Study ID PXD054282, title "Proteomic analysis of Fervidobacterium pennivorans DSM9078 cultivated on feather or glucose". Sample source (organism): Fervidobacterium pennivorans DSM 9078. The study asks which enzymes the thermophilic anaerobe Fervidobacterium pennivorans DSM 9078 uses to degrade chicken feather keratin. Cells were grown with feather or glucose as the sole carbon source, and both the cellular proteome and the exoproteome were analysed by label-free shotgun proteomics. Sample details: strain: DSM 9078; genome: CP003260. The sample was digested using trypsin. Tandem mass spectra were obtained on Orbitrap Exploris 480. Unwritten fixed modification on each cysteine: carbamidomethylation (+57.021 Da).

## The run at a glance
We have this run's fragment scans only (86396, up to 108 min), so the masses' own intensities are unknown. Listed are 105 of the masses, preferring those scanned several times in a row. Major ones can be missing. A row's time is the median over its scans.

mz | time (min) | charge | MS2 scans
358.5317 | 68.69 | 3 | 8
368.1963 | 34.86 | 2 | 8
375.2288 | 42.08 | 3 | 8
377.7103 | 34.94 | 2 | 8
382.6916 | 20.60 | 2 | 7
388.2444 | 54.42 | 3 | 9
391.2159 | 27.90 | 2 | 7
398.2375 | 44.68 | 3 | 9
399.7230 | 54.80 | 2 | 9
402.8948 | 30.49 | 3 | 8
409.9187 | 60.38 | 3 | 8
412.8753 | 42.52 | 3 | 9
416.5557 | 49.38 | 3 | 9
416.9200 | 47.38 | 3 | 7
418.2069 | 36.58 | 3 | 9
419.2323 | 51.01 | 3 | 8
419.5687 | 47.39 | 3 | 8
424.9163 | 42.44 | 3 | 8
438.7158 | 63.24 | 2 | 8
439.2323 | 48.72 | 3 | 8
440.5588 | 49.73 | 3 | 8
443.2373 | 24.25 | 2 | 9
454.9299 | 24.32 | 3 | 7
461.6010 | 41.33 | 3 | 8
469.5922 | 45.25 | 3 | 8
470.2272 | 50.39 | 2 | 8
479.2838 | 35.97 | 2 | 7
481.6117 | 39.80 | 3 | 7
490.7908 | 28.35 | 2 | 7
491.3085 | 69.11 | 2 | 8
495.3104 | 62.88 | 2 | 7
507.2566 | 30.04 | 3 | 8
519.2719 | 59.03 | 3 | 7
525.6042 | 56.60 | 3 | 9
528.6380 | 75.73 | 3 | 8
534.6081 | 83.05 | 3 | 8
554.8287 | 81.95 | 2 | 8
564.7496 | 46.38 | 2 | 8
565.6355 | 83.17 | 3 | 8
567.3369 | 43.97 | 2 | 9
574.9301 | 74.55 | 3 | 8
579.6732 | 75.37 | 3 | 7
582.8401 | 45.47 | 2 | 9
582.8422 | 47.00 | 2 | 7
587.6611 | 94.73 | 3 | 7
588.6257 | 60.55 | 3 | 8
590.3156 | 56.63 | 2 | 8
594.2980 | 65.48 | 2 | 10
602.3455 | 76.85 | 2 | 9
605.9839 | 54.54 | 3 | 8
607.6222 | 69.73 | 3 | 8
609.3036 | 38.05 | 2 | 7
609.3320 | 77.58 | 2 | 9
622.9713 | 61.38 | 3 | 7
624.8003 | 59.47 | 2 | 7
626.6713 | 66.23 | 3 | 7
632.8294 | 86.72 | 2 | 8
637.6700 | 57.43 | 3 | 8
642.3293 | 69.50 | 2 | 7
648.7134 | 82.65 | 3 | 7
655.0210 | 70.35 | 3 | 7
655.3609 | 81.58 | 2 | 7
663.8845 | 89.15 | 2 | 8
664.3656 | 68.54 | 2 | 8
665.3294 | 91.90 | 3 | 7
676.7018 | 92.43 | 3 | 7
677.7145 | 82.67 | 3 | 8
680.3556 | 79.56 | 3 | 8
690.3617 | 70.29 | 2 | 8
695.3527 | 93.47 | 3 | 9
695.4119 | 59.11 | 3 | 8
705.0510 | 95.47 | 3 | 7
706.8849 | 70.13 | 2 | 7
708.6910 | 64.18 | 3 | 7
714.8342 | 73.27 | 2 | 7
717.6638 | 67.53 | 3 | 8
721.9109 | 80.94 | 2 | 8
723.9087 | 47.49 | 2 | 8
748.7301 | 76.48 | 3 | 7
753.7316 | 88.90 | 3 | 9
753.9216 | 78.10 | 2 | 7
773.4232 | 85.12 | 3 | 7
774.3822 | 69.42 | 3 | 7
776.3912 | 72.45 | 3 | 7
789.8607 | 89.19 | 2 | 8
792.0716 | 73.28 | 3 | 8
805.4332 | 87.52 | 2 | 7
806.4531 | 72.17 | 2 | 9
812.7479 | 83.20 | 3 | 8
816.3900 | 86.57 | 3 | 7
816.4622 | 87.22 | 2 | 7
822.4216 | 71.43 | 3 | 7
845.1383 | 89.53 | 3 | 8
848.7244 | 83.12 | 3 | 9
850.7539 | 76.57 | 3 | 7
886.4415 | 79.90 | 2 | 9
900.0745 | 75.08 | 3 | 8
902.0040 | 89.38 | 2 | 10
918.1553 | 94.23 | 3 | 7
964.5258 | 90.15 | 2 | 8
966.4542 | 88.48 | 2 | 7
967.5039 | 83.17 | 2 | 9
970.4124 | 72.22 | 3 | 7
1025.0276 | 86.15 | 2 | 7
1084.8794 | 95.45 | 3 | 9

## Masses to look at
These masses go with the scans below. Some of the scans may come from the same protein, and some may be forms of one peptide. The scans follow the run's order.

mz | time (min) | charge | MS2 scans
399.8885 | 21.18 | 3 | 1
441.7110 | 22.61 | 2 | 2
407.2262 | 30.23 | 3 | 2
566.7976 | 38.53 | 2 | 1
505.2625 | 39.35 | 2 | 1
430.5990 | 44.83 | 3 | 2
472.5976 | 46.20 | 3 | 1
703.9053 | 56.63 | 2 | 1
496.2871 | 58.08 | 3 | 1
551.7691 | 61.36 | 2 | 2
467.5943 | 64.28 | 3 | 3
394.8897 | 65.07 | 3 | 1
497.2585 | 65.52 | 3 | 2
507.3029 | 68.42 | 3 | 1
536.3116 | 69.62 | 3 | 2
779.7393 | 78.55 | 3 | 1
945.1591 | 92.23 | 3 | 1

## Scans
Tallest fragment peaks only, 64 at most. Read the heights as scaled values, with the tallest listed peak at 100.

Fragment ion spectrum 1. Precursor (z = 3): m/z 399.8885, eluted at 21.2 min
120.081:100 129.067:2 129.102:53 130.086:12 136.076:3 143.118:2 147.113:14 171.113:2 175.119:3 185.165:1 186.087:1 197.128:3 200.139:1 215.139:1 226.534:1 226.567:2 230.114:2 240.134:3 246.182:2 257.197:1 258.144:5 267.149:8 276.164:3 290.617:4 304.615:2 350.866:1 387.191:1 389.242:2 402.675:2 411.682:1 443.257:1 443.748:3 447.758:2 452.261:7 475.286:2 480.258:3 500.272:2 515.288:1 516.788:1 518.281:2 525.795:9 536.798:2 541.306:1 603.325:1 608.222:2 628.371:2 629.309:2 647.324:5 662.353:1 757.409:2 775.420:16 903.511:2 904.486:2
Proposed peptide: FFKKEELEK
ID confidence: 0.99
Could also be: none found
Source protein: Uncharacterized protein (Ferpe_1542, H9UDL6)
Identified fragments:
120.081	immonium F
129.102	y1-H2O
130.086	y1-NH3
147.113	y1
257.197	int(KK)
258.144	y2-H2O
267.149	a2
350.866	y8+++
389.242	y3
443.257	y7-H2O++
443.748	y7-NH3++
452.261	y7++
500.272	y4-H2O
516.788	y8-H2O++
518.281	y4
525.795	y8++
629.309	y5-H2O
647.324	y5
757.409	y6-H2O
775.420	y6
903.511	y7
904.486	b7-H2O

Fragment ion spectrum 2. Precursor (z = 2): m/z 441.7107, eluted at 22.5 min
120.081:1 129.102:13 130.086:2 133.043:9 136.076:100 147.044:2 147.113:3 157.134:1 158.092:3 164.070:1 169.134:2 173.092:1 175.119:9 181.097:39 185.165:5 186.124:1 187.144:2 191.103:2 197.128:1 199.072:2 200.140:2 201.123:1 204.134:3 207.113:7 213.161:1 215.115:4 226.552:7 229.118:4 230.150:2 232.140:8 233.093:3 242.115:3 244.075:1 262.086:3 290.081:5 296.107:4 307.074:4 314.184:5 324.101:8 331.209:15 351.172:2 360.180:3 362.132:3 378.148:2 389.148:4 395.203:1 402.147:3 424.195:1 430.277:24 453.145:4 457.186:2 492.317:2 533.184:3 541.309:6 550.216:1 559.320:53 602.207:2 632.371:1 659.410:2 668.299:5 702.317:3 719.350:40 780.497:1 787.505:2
Proposed peptide: YCEVVGR
ID confidence: 0.99
Could also be: none found
Source protein: Uncharacterized protein (Ferpe_1542, H9UDL6)
Identified fragments:
133.043	immonium C(cam)
136.076	immonium Y
158.092	y1-NH3
175.119	y1
201.123	int(EV-CO)
215.115	y2-NH3
229.118	int(EV)
232.140	y2
262.086	int(CE-CO)
290.081	int(CE)
296.107	a2
314.184	y3-NH3
324.101	b2
331.209	y3
351.172	y6-H2O++
360.180	y6++
389.148	int(CEV)
430.277	y4
453.145	b3
541.309	y5-H2O
559.320	y5
702.317	y6-NH3
719.350	y6

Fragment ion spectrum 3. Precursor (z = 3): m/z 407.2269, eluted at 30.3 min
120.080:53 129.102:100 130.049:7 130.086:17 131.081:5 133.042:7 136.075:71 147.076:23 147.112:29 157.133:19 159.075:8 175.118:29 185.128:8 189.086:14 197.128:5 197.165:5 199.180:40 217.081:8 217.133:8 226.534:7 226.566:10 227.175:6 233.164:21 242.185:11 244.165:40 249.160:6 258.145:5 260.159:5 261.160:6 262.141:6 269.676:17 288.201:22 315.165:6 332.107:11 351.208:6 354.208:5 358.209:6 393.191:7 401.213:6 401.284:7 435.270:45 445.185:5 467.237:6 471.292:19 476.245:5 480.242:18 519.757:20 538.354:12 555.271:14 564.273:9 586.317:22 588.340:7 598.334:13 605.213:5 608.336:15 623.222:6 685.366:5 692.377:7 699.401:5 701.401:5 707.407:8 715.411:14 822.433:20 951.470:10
Proposed peptide: IIDSVKYPER
ID confidence: 0.98
Could also be: none found
Source protein: Probable endonuclease 4 (nfo, H9UBC1)
Identified fragments:
136.075	immonium Y
175.118	y1
199.180	a2
227.175	b2
401.213	y3
564.273	y4
692.377	y5
Probable co-eluting peptide: LASEDVKAFDK, charge 3, m/z 408.21; its peaks: y1 147.112, b2 185.128, y2 262.141, y4 480.242, y5 608.336, y6 707.407, y7 822.433, y8 951.470

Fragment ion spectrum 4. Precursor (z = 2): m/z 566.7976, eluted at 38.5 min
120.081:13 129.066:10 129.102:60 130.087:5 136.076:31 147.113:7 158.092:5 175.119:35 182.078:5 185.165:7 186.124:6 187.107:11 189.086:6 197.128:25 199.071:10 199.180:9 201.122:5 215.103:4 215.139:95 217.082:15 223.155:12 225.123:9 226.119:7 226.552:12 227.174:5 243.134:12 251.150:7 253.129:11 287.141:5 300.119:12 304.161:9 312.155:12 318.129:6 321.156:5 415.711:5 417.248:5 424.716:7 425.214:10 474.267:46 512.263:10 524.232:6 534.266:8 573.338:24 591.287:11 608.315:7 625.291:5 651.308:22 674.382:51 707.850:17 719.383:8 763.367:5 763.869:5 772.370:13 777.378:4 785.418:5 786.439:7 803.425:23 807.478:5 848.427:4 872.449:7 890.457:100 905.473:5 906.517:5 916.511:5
Proposed peptide: EISETVGIER
ID confidence: 0.99
Could also be: none found
Source protein: Probable endonuclease 4 (nfo, H9UBC1)
Identified fragments:
158.092	y1-NH3
175.119	y1
189.086	int(SE-CO)
199.071	int(SE-H2O)
201.122	int(IS)
215.139	a2
217.082	int(SE)
225.123	b2-H2O
243.134	b2
300.119	int(SET-H2O)
304.161	y2
312.155	b3-H2O
318.129	int(SET)
417.248	y3
474.267	y4
573.338	y5
674.382	y6
785.418	y7-H2O
803.425	y7
872.449	y8-H2O
890.457	y8

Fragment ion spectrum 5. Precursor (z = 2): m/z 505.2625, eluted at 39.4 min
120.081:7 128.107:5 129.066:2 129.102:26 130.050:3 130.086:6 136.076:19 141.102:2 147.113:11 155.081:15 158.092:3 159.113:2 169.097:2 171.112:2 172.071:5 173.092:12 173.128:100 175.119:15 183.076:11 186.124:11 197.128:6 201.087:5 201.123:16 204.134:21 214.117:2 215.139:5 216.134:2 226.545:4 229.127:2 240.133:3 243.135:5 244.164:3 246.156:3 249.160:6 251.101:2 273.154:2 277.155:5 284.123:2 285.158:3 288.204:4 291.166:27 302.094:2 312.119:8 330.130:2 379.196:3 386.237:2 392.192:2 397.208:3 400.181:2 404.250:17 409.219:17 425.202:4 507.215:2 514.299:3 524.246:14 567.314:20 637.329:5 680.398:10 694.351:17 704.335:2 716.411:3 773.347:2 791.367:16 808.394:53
Proposed peptide: EAELYLSGK
ID confidence: 0.99
Could also be: none found
Source protein: Uncharacterized protein (Ferpe_1542, H9UDL6)
Identified fragments:
129.102	y1-H2O
130.086	y1-NH3
136.076	immonium Y
147.113	y1
173.092	a2
183.076	b2-H2O
186.124	y2-H2O
201.087	b2
204.134	y2
273.154	y3-H2O
291.166	y3
312.119	b3-H2O
330.130	b3
386.237	y4-H2O
404.250	y4
425.202	b4-H2O
567.314	y5
680.398	y6

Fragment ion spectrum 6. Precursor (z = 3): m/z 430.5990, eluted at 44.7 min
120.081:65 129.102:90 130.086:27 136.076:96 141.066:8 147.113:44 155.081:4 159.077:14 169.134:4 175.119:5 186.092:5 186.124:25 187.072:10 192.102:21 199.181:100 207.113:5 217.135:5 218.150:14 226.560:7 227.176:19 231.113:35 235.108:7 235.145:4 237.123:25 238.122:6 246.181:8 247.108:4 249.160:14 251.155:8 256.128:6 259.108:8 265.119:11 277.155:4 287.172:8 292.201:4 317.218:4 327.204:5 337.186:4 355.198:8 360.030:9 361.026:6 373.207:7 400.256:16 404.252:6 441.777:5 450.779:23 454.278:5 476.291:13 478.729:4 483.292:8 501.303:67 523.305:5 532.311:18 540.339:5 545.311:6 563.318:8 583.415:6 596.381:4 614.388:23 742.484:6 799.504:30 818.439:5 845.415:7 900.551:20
Proposed peptide: LIYTGKLPGTVK
ID confidence: 0.99
Could also be: none found
Source protein: Uncharacterized protein (Ferpe_1542, H9UDL6)
Identified fragments:
129.102	y1-H2O
130.086	y1-NH3
136.076	immonium Y
141.066	int(TG-H2O)
147.113	y1
155.081	int(PG)
159.077	int(TG)
186.124	int(GK)
199.181	a2
227.176	b2
237.123	int(YT-CO)
246.181	y2
247.108	int(YT-H2O)
249.160	int(IY-CO)
251.155	y5++
256.128	int(PGT)
265.119	int(YT)
277.155	int(IY)
287.172	int(TGK)
355.198	int(PGTV)
400.256	y8++
404.252	y4
441.777	y9-H2O++
450.779	y9++
483.292	y5-H2O
501.303	y5
523.305	y10-H2O++
532.311	y10++
596.381	y6-H2O
614.388	y6
742.484	y7
799.504	y8
900.551	y9

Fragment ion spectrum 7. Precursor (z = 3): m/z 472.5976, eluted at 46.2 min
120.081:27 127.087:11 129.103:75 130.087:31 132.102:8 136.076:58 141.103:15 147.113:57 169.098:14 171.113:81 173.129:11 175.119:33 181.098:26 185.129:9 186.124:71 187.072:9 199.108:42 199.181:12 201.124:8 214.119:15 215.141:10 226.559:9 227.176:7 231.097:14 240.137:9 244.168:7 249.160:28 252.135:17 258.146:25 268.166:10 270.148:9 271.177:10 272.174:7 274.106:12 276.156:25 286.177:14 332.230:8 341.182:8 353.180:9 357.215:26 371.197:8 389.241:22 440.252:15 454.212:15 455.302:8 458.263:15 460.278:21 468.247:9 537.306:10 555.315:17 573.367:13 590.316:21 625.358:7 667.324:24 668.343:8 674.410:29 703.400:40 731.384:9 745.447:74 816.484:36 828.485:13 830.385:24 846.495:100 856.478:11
Proposed peptide: NVADSIILEEGKK
ID confidence: 0.90
Could also be: none found
Source protein: Negative regulator of flagellin synthesis (Ferpe_1983, H9UET8)
Identified fragments:
129.103	y1-H2O
130.087	y1-NH3
147.113	y1
186.124	a2
214.119	b2
332.230	y3
590.316	y5
703.400	y6
816.484	y7

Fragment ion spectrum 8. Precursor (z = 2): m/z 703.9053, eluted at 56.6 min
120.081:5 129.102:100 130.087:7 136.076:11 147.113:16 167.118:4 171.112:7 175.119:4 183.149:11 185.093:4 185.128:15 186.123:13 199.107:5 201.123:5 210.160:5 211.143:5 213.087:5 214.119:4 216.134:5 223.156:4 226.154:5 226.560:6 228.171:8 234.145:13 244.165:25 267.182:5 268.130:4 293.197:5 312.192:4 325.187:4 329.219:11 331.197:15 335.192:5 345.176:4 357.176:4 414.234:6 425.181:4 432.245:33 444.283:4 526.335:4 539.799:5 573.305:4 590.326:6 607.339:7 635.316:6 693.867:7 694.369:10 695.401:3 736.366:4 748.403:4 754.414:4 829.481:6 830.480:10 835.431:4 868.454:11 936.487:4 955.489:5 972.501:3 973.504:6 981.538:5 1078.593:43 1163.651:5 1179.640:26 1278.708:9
Proposed peptide: KVTPINFYISPK
ID confidence: 0.99
Could also be: none found
Source protein: Uncharacterized protein (Ferpe_1542, H9UDL6)
Identified fragments:
120.081	immonium F
129.102	y1-H2O
130.087	y1-NH3
136.076	immonium Y
147.113	y1
171.112	int(TP-CO)
185.093	int(SP)
199.107	int(TP)
201.123	int(VT)
210.160	b2-H2O
211.143	b2-NH3
226.154	y2-H2O
228.171	b2
244.165	y2
312.192	b3-NH3
325.187	int(PIN)
329.219	b3
331.197	y3
425.181	int(NFY)
444.283	y4
539.799	y9++
590.326	y10++
607.339	y5
635.316	int(PINFY)
748.403	int(PINFYI)
754.414	y6
868.454	y7
981.538	y8
1078.593	y9
1163.651	b10
1179.640	y10
1278.708	y11

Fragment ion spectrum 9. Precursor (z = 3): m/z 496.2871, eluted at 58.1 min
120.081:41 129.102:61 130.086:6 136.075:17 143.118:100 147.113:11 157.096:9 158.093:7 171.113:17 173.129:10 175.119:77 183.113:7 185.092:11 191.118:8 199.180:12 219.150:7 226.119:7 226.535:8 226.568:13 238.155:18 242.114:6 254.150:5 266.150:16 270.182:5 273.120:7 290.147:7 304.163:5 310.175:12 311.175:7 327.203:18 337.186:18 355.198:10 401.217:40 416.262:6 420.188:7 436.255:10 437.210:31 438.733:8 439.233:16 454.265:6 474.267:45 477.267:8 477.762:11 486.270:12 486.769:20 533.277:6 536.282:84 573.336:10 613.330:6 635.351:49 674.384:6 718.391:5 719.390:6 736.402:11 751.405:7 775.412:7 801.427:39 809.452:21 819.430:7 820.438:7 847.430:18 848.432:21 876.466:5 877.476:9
Compared with scan 4, this peptide measures about 354.26 Da heavier. Shared peaks include scan 4's y1, y2, y4, y5 and y6.
Proposed peptide: LLKEISETVGIER
ID confidence: 0.85
Could also be: none found
Source protein: Probable endonuclease 4 (nfo, H9UBC1)
Identified fragments:
158.093	y1-NH3
175.119	y1
199.180	a2
304.163	y2
474.267	y4
573.336	y5
674.384	y6

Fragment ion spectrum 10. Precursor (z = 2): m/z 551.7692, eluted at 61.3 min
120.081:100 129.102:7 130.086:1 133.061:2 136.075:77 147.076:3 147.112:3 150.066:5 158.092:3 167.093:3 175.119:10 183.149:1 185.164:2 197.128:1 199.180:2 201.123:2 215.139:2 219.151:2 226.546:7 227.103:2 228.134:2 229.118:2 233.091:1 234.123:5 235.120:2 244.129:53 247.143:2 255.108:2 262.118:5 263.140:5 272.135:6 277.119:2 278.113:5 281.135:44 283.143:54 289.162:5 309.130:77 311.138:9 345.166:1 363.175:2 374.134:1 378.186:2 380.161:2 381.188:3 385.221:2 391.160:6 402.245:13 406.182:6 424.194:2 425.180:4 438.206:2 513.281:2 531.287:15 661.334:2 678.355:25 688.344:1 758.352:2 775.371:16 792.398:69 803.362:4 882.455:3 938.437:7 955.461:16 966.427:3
Proposed peptide: FYNFEINR
ID confidence: 0.99
Could also be: none found
Source protein: Uncharacterized protein (Ferpe_1542, H9UDL6)
Identified fragments:
120.081	immonium F
136.075	immonium Y
158.092	y1-NH3
175.119	y1
228.134	int(IN)
234.123	int(NF-CO)
262.118	int(NF)
272.135	y2-NH3
277.119	int(FE)
278.113	int(YN)
283.143	a2
289.162	y2
311.138	b2
385.221	y3-NH3
391.160	int(NFE)
402.245	y3
425.180	b3
513.281	y4-H2O
531.287	y4
661.334	y5-NH3
678.355	y5
775.371	y6-NH3
792.398	y6
938.437	y7-NH3
955.461	y7

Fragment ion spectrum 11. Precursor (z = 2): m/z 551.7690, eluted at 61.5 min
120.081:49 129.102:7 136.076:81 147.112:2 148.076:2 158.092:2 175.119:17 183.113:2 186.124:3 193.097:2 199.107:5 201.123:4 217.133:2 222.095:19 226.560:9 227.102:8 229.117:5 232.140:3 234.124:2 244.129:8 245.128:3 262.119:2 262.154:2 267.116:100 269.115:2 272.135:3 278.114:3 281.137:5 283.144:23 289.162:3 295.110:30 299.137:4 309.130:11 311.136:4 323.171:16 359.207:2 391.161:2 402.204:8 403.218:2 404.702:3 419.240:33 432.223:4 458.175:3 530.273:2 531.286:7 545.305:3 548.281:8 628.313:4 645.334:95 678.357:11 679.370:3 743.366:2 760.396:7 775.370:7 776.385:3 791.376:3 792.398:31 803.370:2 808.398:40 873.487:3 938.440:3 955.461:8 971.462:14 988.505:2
Same precursor as scan 10 and at about the same time. Recurring here: scan 10's b2, y1, y2, y4, y5, y6 and y7.
Proposed peptide: FYNFEINR
ID confidence: 0.99
Could also be: none found
Source protein: Uncharacterized protein (Ferpe_1542, H9UDL6)
Identified fragments:
120.081	immonium F
136.076	immonium Y
158.092	y1-NH3
175.119	y1
272.135	y2-NH3
283.144	a2
289.162	y2
311.136	b2
391.161	int(NFE)
531.286	y4
678.357	y5
775.370	y6-NH3
792.398	y6
938.440	y7-NH3
955.461	y7
Probable co-eluting peptide: MYYPEPFR, charge 2, m/z 551.75; its peaks: b2 295.110, y3 419.240, b3 458.175, y4 548.281, y5 645.334, y6 808.398, y7 971.462

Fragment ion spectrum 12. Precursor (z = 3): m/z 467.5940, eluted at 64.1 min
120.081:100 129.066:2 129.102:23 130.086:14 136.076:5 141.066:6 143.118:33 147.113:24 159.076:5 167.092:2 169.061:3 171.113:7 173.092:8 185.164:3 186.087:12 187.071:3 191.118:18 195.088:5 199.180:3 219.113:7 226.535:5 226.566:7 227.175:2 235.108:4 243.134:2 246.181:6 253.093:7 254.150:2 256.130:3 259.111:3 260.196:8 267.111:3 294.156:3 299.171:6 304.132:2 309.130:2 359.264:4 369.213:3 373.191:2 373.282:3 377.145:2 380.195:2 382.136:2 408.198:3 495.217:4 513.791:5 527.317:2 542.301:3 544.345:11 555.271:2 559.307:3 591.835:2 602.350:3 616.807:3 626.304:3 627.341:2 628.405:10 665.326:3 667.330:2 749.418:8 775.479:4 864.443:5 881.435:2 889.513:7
Proposed peptide: FAVGHNFPSALLK
ID confidence: 0.99
Could also be: none found
Source protein: Uncharacterized protein (Ferpe_1542, H9UDL6)
Identified fragments:
120.081	immonium F
129.102	y1-H2O
130.086	y1-NH3
141.066	int(SA-H2O)
143.118	int(AV-CO)
147.113	y1
159.076	int(SA)
167.092	int(GH-CO)
171.113	int(AV)
191.118	a2
195.088	int(GH)
199.180	int(LL-CO)
219.113	b2
227.175	int(LL)
256.130	int(PSA)
260.196	y2
294.156	int(VGH)
309.130	int(GHN)
369.213	int(PSAL)
373.282	y3
408.198	int(VGHN)
513.791	y9++
542.301	y10++
591.835	y11++
626.304	b6
628.405	y6
889.513	y8

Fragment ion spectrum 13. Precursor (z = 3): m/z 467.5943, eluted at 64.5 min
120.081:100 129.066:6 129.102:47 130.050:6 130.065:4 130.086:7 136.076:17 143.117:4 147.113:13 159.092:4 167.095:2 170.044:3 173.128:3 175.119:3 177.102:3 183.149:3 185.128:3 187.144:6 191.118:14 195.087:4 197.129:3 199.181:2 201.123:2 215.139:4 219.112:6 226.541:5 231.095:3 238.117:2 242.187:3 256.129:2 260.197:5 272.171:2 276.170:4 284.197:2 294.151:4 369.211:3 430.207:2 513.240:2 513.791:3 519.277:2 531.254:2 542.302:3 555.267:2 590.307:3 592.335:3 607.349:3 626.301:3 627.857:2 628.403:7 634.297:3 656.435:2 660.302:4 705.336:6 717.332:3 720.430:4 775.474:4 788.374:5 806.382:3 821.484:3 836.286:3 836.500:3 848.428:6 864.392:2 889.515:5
The same precursor as scan 12 and at about the same time. Shared peaks include that scan's b2, b6, y1, y2, y6, y8, y9++ and y10++.
Proposed peptide: FAVGHNFPSALLK
ID confidence: 0.99
Could also be: none found
Source protein: Uncharacterized protein (Ferpe_1542, H9UDL6)
Identified fragments:
120.081	immonium F
129.102	y1-H2O
130.086	y1-NH3
147.113	y1
185.128	int(AL)
187.144	y3++
191.118	a2
195.087	int(GH)
219.112	b2
238.117	int(PSA-H2O)
242.187	y2-H2O
256.129	int(PSA)
260.197	y2
369.211	int(PSAL)
513.791	y9++
542.302	y10++
626.301	b6
628.403	y6
775.474	y7
889.515	y8

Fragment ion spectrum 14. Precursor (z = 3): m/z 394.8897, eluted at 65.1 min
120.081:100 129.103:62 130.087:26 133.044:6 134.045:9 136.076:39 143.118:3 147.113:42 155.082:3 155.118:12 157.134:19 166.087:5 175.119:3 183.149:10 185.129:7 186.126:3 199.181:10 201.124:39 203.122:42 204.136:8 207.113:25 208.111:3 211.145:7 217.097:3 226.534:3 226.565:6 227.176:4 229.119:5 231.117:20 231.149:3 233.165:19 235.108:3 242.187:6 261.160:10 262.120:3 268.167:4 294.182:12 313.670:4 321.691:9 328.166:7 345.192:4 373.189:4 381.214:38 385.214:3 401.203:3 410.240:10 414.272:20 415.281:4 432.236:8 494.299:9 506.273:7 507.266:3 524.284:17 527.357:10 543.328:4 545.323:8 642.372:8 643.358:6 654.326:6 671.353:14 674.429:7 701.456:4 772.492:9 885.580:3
Proposed peptide: EGLKNFLSFK
ID confidence: 0.90
Could also be: none found
Source protein: Probable endonuclease 4 (nfo, H9UBC1)
Identified fragments:
120.081	immonium F
129.103	y1-H2O
130.087	y1-NH3
147.113	y1
294.182	y2
381.214	y3
410.240	b4-H2O
494.299	y4
524.284	b5-H2O
671.353	b6-H2O

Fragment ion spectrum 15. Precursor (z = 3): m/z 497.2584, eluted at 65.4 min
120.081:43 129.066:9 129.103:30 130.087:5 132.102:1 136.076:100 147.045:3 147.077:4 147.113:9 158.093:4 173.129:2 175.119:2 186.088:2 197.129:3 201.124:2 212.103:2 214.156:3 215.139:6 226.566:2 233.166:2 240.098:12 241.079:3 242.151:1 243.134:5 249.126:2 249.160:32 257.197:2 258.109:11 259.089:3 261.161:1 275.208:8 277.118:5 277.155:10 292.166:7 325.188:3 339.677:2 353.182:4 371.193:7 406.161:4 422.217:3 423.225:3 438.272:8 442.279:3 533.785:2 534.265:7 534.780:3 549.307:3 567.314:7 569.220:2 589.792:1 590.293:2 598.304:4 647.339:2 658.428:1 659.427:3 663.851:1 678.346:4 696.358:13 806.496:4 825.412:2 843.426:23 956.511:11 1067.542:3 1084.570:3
Proposed peptide: YLEQIFEEYKK
ID confidence: 0.99
Could also be: none found
Source protein: Uncharacterized protein (Ferpe_1542, H9UDL6)
Identified fragments:
120.081	immonium F
129.103	y1-H2O
130.087	y1-NH3
136.076	immonium Y
147.113	y1
214.156	int(QI-CO)
215.139	int(LE-CO)
233.166	int(IF-CO)
240.098	int(EQ-H2O)
242.151	int(QI)
243.134	int(LE)
249.126	int(FE-CO)
249.160	a2
257.197	y2-H2O
258.109	int(EQ)
261.161	int(IF)
275.208	y2
277.118	int(FE)
277.155	b2
292.166	int(YK)
339.677	y5-H2O++
353.182	int(LEQ-H2O)
371.193	int(LEQ)
406.161	int(FEE)
422.217	y6++
438.272	y3
533.785	y8-H2O++
549.307	y4-H2O
567.314	y4
598.304	y9-H2O++
647.339	b5
663.851	y10++
678.346	y5-H2O
696.358	y5
825.412	y6-H2O
843.426	y6
956.511	y7
1067.542	y8-NH3
1084.570	y8

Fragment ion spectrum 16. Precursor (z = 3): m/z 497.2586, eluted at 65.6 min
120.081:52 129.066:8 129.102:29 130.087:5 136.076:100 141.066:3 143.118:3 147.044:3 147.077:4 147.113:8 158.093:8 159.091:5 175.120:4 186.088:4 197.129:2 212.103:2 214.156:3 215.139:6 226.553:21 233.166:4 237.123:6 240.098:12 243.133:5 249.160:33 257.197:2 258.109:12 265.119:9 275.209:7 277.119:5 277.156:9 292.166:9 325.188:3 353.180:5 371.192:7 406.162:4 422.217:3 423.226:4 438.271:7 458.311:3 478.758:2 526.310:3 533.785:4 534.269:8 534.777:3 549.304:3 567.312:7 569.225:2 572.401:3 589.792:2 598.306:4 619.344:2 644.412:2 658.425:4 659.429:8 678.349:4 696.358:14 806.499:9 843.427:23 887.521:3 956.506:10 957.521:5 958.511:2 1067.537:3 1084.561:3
The same precursor as scan 15 and at about the same time. The peaks in common include scan 15's y2, y3, y4, y5, y6, y6++, y7 and y8.
Proposed peptide: YLEQIFEEYKK
ID confidence: 0.99
Could also be: none found
Source protein: Uncharacterized protein (Ferpe_1542, H9UDL6)
Identified fragments:
120.081	immonium F
129.102	y1-H2O
130.087	y1-NH3
136.076	immonium Y
147.113	y1
215.139	int(LE-CO)
240.098	int(EQ-H2O)
243.133	int(LE)
249.160	a2
257.197	y2-H2O
258.109	int(EQ)
275.209	y2
277.119	int(FE)
277.156	b2
292.166	int(YK)
353.180	int(LEQ-H2O)
371.192	int(LEQ)
406.162	int(FEE)
422.217	y6++
438.271	y3
478.758	y7++
533.785	y8-H2O++
534.269	y8-NH3++
549.304	y4-H2O
567.312	y4
569.225	int(FEEY)
598.306	y9-H2O++
678.349	y5-H2O
696.358	y5
843.427	y6
956.506	y7
1067.537	y8-NH3
1084.561	y8

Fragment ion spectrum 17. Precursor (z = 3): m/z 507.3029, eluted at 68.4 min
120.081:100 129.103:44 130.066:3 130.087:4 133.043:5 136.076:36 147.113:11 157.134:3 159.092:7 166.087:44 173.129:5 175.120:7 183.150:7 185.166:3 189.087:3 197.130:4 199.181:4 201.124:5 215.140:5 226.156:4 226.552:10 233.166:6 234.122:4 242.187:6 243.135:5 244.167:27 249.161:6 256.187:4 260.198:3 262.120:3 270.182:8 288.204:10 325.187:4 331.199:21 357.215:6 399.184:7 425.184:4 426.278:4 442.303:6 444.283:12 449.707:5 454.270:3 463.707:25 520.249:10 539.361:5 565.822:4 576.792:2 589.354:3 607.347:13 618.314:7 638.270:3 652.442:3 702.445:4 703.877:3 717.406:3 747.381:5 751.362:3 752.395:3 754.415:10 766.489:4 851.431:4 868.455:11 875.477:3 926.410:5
Compared with scan 8, the neutral mass is about 113.09 Da heavier. Recurring here: scan 8's y1, y2, y3, y4, y5, y6 and y7. Moved by the same mass: that scan's b3 to 442.303 (b4 here).
Proposed peptide: LKVTPINFYISPK
ID confidence: 0.99
Could also be: none found
Source protein: Uncharacterized protein (Ferpe_1542, H9UDL6)
Identified fragments:
120.081	immonium F
129.103	y1-H2O
130.087	y1-NH3
136.076	immonium Y
147.113	y1
173.129	int(VT-CO)
201.124	int(VT)
226.156	y2-H2O
234.122	int(NF-CO)
242.187	b2
244.167	y2
262.120	int(NF)
270.182	b5++
325.187	int(PIN)
331.199	y3
425.184	int(NFY)
442.303	b4
444.283	y4
539.361	b5
607.347	y5
652.442	b6
754.415	y6
766.489	b7
851.431	y7-NH3
868.455	y7

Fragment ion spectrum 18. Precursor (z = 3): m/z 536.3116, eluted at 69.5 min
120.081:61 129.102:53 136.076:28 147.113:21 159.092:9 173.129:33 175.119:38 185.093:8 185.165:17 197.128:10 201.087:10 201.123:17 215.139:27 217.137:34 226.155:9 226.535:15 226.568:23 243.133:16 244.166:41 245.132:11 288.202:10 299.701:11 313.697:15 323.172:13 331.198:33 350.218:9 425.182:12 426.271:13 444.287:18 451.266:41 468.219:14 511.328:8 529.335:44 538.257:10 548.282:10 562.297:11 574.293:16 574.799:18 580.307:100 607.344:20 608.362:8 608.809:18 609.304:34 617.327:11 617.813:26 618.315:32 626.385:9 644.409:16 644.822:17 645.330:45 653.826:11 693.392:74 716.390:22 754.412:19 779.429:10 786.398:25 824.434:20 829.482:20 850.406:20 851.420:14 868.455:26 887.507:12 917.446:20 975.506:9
Against scan 17, the neutral mass is about 87.03 Da heavier. Recurring here: that scan's y1, y2, y3, y5, y6 and y7. Shifted by that mass, divided by the ion's charge: scan 17's b4 to 529.335 (b5 here), b5 to 626.385 (b6 here), b5++ to 313.697 (b6++ here).
Proposed peptide: SLKVTPINFYISPK
ID confidence: 0.99
Could also be: none found
Source protein: Uncharacterized protein (Ferpe_1542, H9UDL6)
Identified fragments:
120.081	immonium F
129.102	y1-H2O
136.076	immonium Y
147.113	y1
173.129	a2
201.123	b2
226.155	y2-H2O
244.166	y2
313.697	b6++
331.198	y3
425.182	int(NFY)
426.271	y4-H2O
511.328	b5-H2O
529.335	b5
607.344	y5
626.385	b6
754.412	y6
851.420	y7-NH3
868.455	y7
Probable co-eluting peptide: TKQEIDAMIEYIR, charge 3, m/z 537.28; its peaks: y1 175.119, y2 288.202, y3 451.266, y4 580.307, y5 693.392, b7 786.398, y6 824.434

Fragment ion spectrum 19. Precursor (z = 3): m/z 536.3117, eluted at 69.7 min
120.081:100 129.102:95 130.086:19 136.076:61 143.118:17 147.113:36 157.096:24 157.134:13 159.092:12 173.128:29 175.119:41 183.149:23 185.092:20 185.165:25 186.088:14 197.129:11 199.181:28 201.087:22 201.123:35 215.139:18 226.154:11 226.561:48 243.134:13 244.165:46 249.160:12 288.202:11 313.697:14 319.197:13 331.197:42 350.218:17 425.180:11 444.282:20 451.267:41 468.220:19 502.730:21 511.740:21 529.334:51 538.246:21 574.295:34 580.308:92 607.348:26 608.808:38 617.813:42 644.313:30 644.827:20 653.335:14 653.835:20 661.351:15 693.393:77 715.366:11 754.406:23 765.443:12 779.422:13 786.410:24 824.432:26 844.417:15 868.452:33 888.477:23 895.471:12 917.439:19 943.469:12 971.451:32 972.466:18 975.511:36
The same precursor as scan 18 and at about the same time. Shared peaks include scan 18's b5, b6++, y1, y2, y3, y5, y6 and y7.
Proposed peptide: SLKVTPINFYISPK
ID confidence: 0.99
Could also be: none found
Source protein: Uncharacterized protein (Ferpe_1542, H9UDL6)
Identified fragments:
120.081	immonium F
129.102	y1-H2O
130.086	y1-NH3
136.076	immonium Y
147.113	y1
157.096	y3-H2O++
173.128	a2
201.123	b2
226.154	y2-H2O
244.165	y2
313.697	b6++
331.197	y3
425.180	int(NFY)
444.282	y4
529.334	b5
607.348	y5
754.406	y6
868.452	y7
Probable co-eluting peptide: TKQEIDAMIEYIR, charge 3, m/z 537.28; its peaks: y1 175.119, y2 288.202, y3 451.267, y4 580.308, y5 693.393, y6 824.432, y7 895.471, b8 917.439

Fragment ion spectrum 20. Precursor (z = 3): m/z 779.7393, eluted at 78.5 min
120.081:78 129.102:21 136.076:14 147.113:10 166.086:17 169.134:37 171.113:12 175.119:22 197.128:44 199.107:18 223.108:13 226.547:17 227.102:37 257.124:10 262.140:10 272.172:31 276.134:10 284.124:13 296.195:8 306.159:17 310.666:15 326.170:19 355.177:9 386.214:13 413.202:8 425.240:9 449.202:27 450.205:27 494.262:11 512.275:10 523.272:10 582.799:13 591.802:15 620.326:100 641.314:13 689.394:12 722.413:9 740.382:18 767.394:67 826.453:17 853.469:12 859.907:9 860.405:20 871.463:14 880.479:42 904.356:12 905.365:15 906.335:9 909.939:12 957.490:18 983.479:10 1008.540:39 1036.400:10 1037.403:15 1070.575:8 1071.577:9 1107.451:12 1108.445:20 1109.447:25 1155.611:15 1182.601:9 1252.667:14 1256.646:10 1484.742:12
Proposed peptide: VPVESVEIGGNTFQIFPHNPR
ID confidence: 0.99
Could also be: none found
Source protein: Probable endonuclease 4 (nfo, H9UBC1)
Identified fragments:
120.081	immonium F
169.134	a2
175.119	y1
197.128	b2
262.140	y4++
272.172	y2
276.134	int(FQ)
296.195	b3
310.666	y5++
326.170	int(PVE)
386.214	y3
413.202	int(PVES)
425.240	b4
494.262	b5-H2O
512.275	b5
523.272	y4
620.326	y5
641.314	int(PVESVE)
740.382	b7
767.394	y6
853.469	b8
880.479	y7
1008.540	y8
1155.611	y9
1182.601	b12
1256.646	y10
1484.742	y13
Probable co-eluting peptide: IGAGAFVCGEETALMHSIEGKR, charge 3, m/z 778.39; its peaks: b2 171.113, y6 689.394, y7 826.453, y8 957.490, y9 1070.575

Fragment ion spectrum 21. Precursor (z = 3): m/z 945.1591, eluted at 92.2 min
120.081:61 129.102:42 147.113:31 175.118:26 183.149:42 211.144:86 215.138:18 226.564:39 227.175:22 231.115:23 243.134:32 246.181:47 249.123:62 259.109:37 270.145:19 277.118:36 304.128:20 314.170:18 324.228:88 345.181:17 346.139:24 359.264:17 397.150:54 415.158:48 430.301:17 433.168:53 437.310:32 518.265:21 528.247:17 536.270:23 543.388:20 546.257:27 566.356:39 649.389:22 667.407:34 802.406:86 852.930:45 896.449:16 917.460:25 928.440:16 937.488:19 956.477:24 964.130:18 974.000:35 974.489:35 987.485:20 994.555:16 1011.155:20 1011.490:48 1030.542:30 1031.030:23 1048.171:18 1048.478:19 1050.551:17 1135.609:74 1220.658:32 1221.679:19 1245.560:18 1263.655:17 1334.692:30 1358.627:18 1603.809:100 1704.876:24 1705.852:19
Proposed peptide: EFSSLPLLLETPGDNPEHAQDIAIVK
ID confidence: 0.99
Could also be: none found
Source protein: Probable endonuclease 4 (nfo, H9UBC1)
Identified fragments:
120.081	immonium F
129.102	y1-H2O
147.113	y1
183.149	int(LP-CO)
211.144	int(LP)
215.138	int(LE-CO)
227.175	int(LL)
243.134	int(LE)
246.181	y2
249.123	a2
259.109	b2-H2O
277.118	b2
324.228	int(LPL)
346.139	b3-H2O
359.264	y3
430.301	y4
433.168	b4-H2O
437.310	int(LPLL)
543.388	y5
546.257	b5-H2O
566.356	int(PLLLE)
802.406	y15++
852.930	y16++
917.460	y17++
974.000	y18++
994.555	y9
1030.542	y19++
1135.609	y21++
1220.658	y11
1334.692	y12
1603.809	y15
1704.876	y16

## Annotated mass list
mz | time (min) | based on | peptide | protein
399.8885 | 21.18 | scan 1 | FFKKEELEK | Uncharacterized protein (H9UDL6)
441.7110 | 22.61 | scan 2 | YCEVVGR | Uncharacterized protein (H9UDL6)
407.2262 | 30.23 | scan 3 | IIDSVKYPER | nfo
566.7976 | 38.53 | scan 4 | EISETVGIER | nfo
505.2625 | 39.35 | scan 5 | EAELYLSGK | Uncharacterized protein (H9UDL6)
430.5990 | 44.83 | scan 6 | LIYTGKLPGTVK | Uncharacterized protein (H9UDL6)
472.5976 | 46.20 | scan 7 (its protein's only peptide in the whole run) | NVADSIILEEGKK | Negative regulator of flagellin synthesis (H9UET8) (rests on one peptide)
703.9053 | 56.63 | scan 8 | KVTPINFYISPK | Uncharacterized protein (H9UDL6)
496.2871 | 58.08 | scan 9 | LLKEISETVGIER | nfo
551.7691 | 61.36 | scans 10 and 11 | FYNFEINR | Uncharacterized protein (H9UDL6)
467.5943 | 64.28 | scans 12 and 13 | FAVGHNFPSALLK | Uncharacterized protein (H9UDL6)
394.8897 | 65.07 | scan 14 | EGLKNFLSFK | nfo
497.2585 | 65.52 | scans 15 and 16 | YLEQIFEEYKK | Uncharacterized protein (H9UDL6)
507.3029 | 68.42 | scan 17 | LKVTPINFYISPK | Uncharacterized protein (H9UDL6)
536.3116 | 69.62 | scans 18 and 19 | SLKVTPINFYISPK | Uncharacterized protein (H9UDL6)
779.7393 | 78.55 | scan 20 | VPVESVEIGGNTFQIFPHNPR | nfo
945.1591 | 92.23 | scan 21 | EFSSLPLLLETPGDNPEHAQDIAIVK | nfo

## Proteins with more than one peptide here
- Scans 1, 2, 5, 6, 8, 10, 11, 12, 13, 15, 16, 17, 18 and 19: 10 peptides of Uncharacterized protein (Ferpe_1542, H9UDL6). These scans cover residues 28-38, 106-126, 153-160, 193-201 and 239-272 of its 282 residues.
- Scans 3, 4, 9, 14, 20 and 21: 6 peptides of Probable endonuclease 4 (nfo, H9UBC1). These scans cover residues 21-41, 167-176, 202-214 and 245-280 of its 288 residues.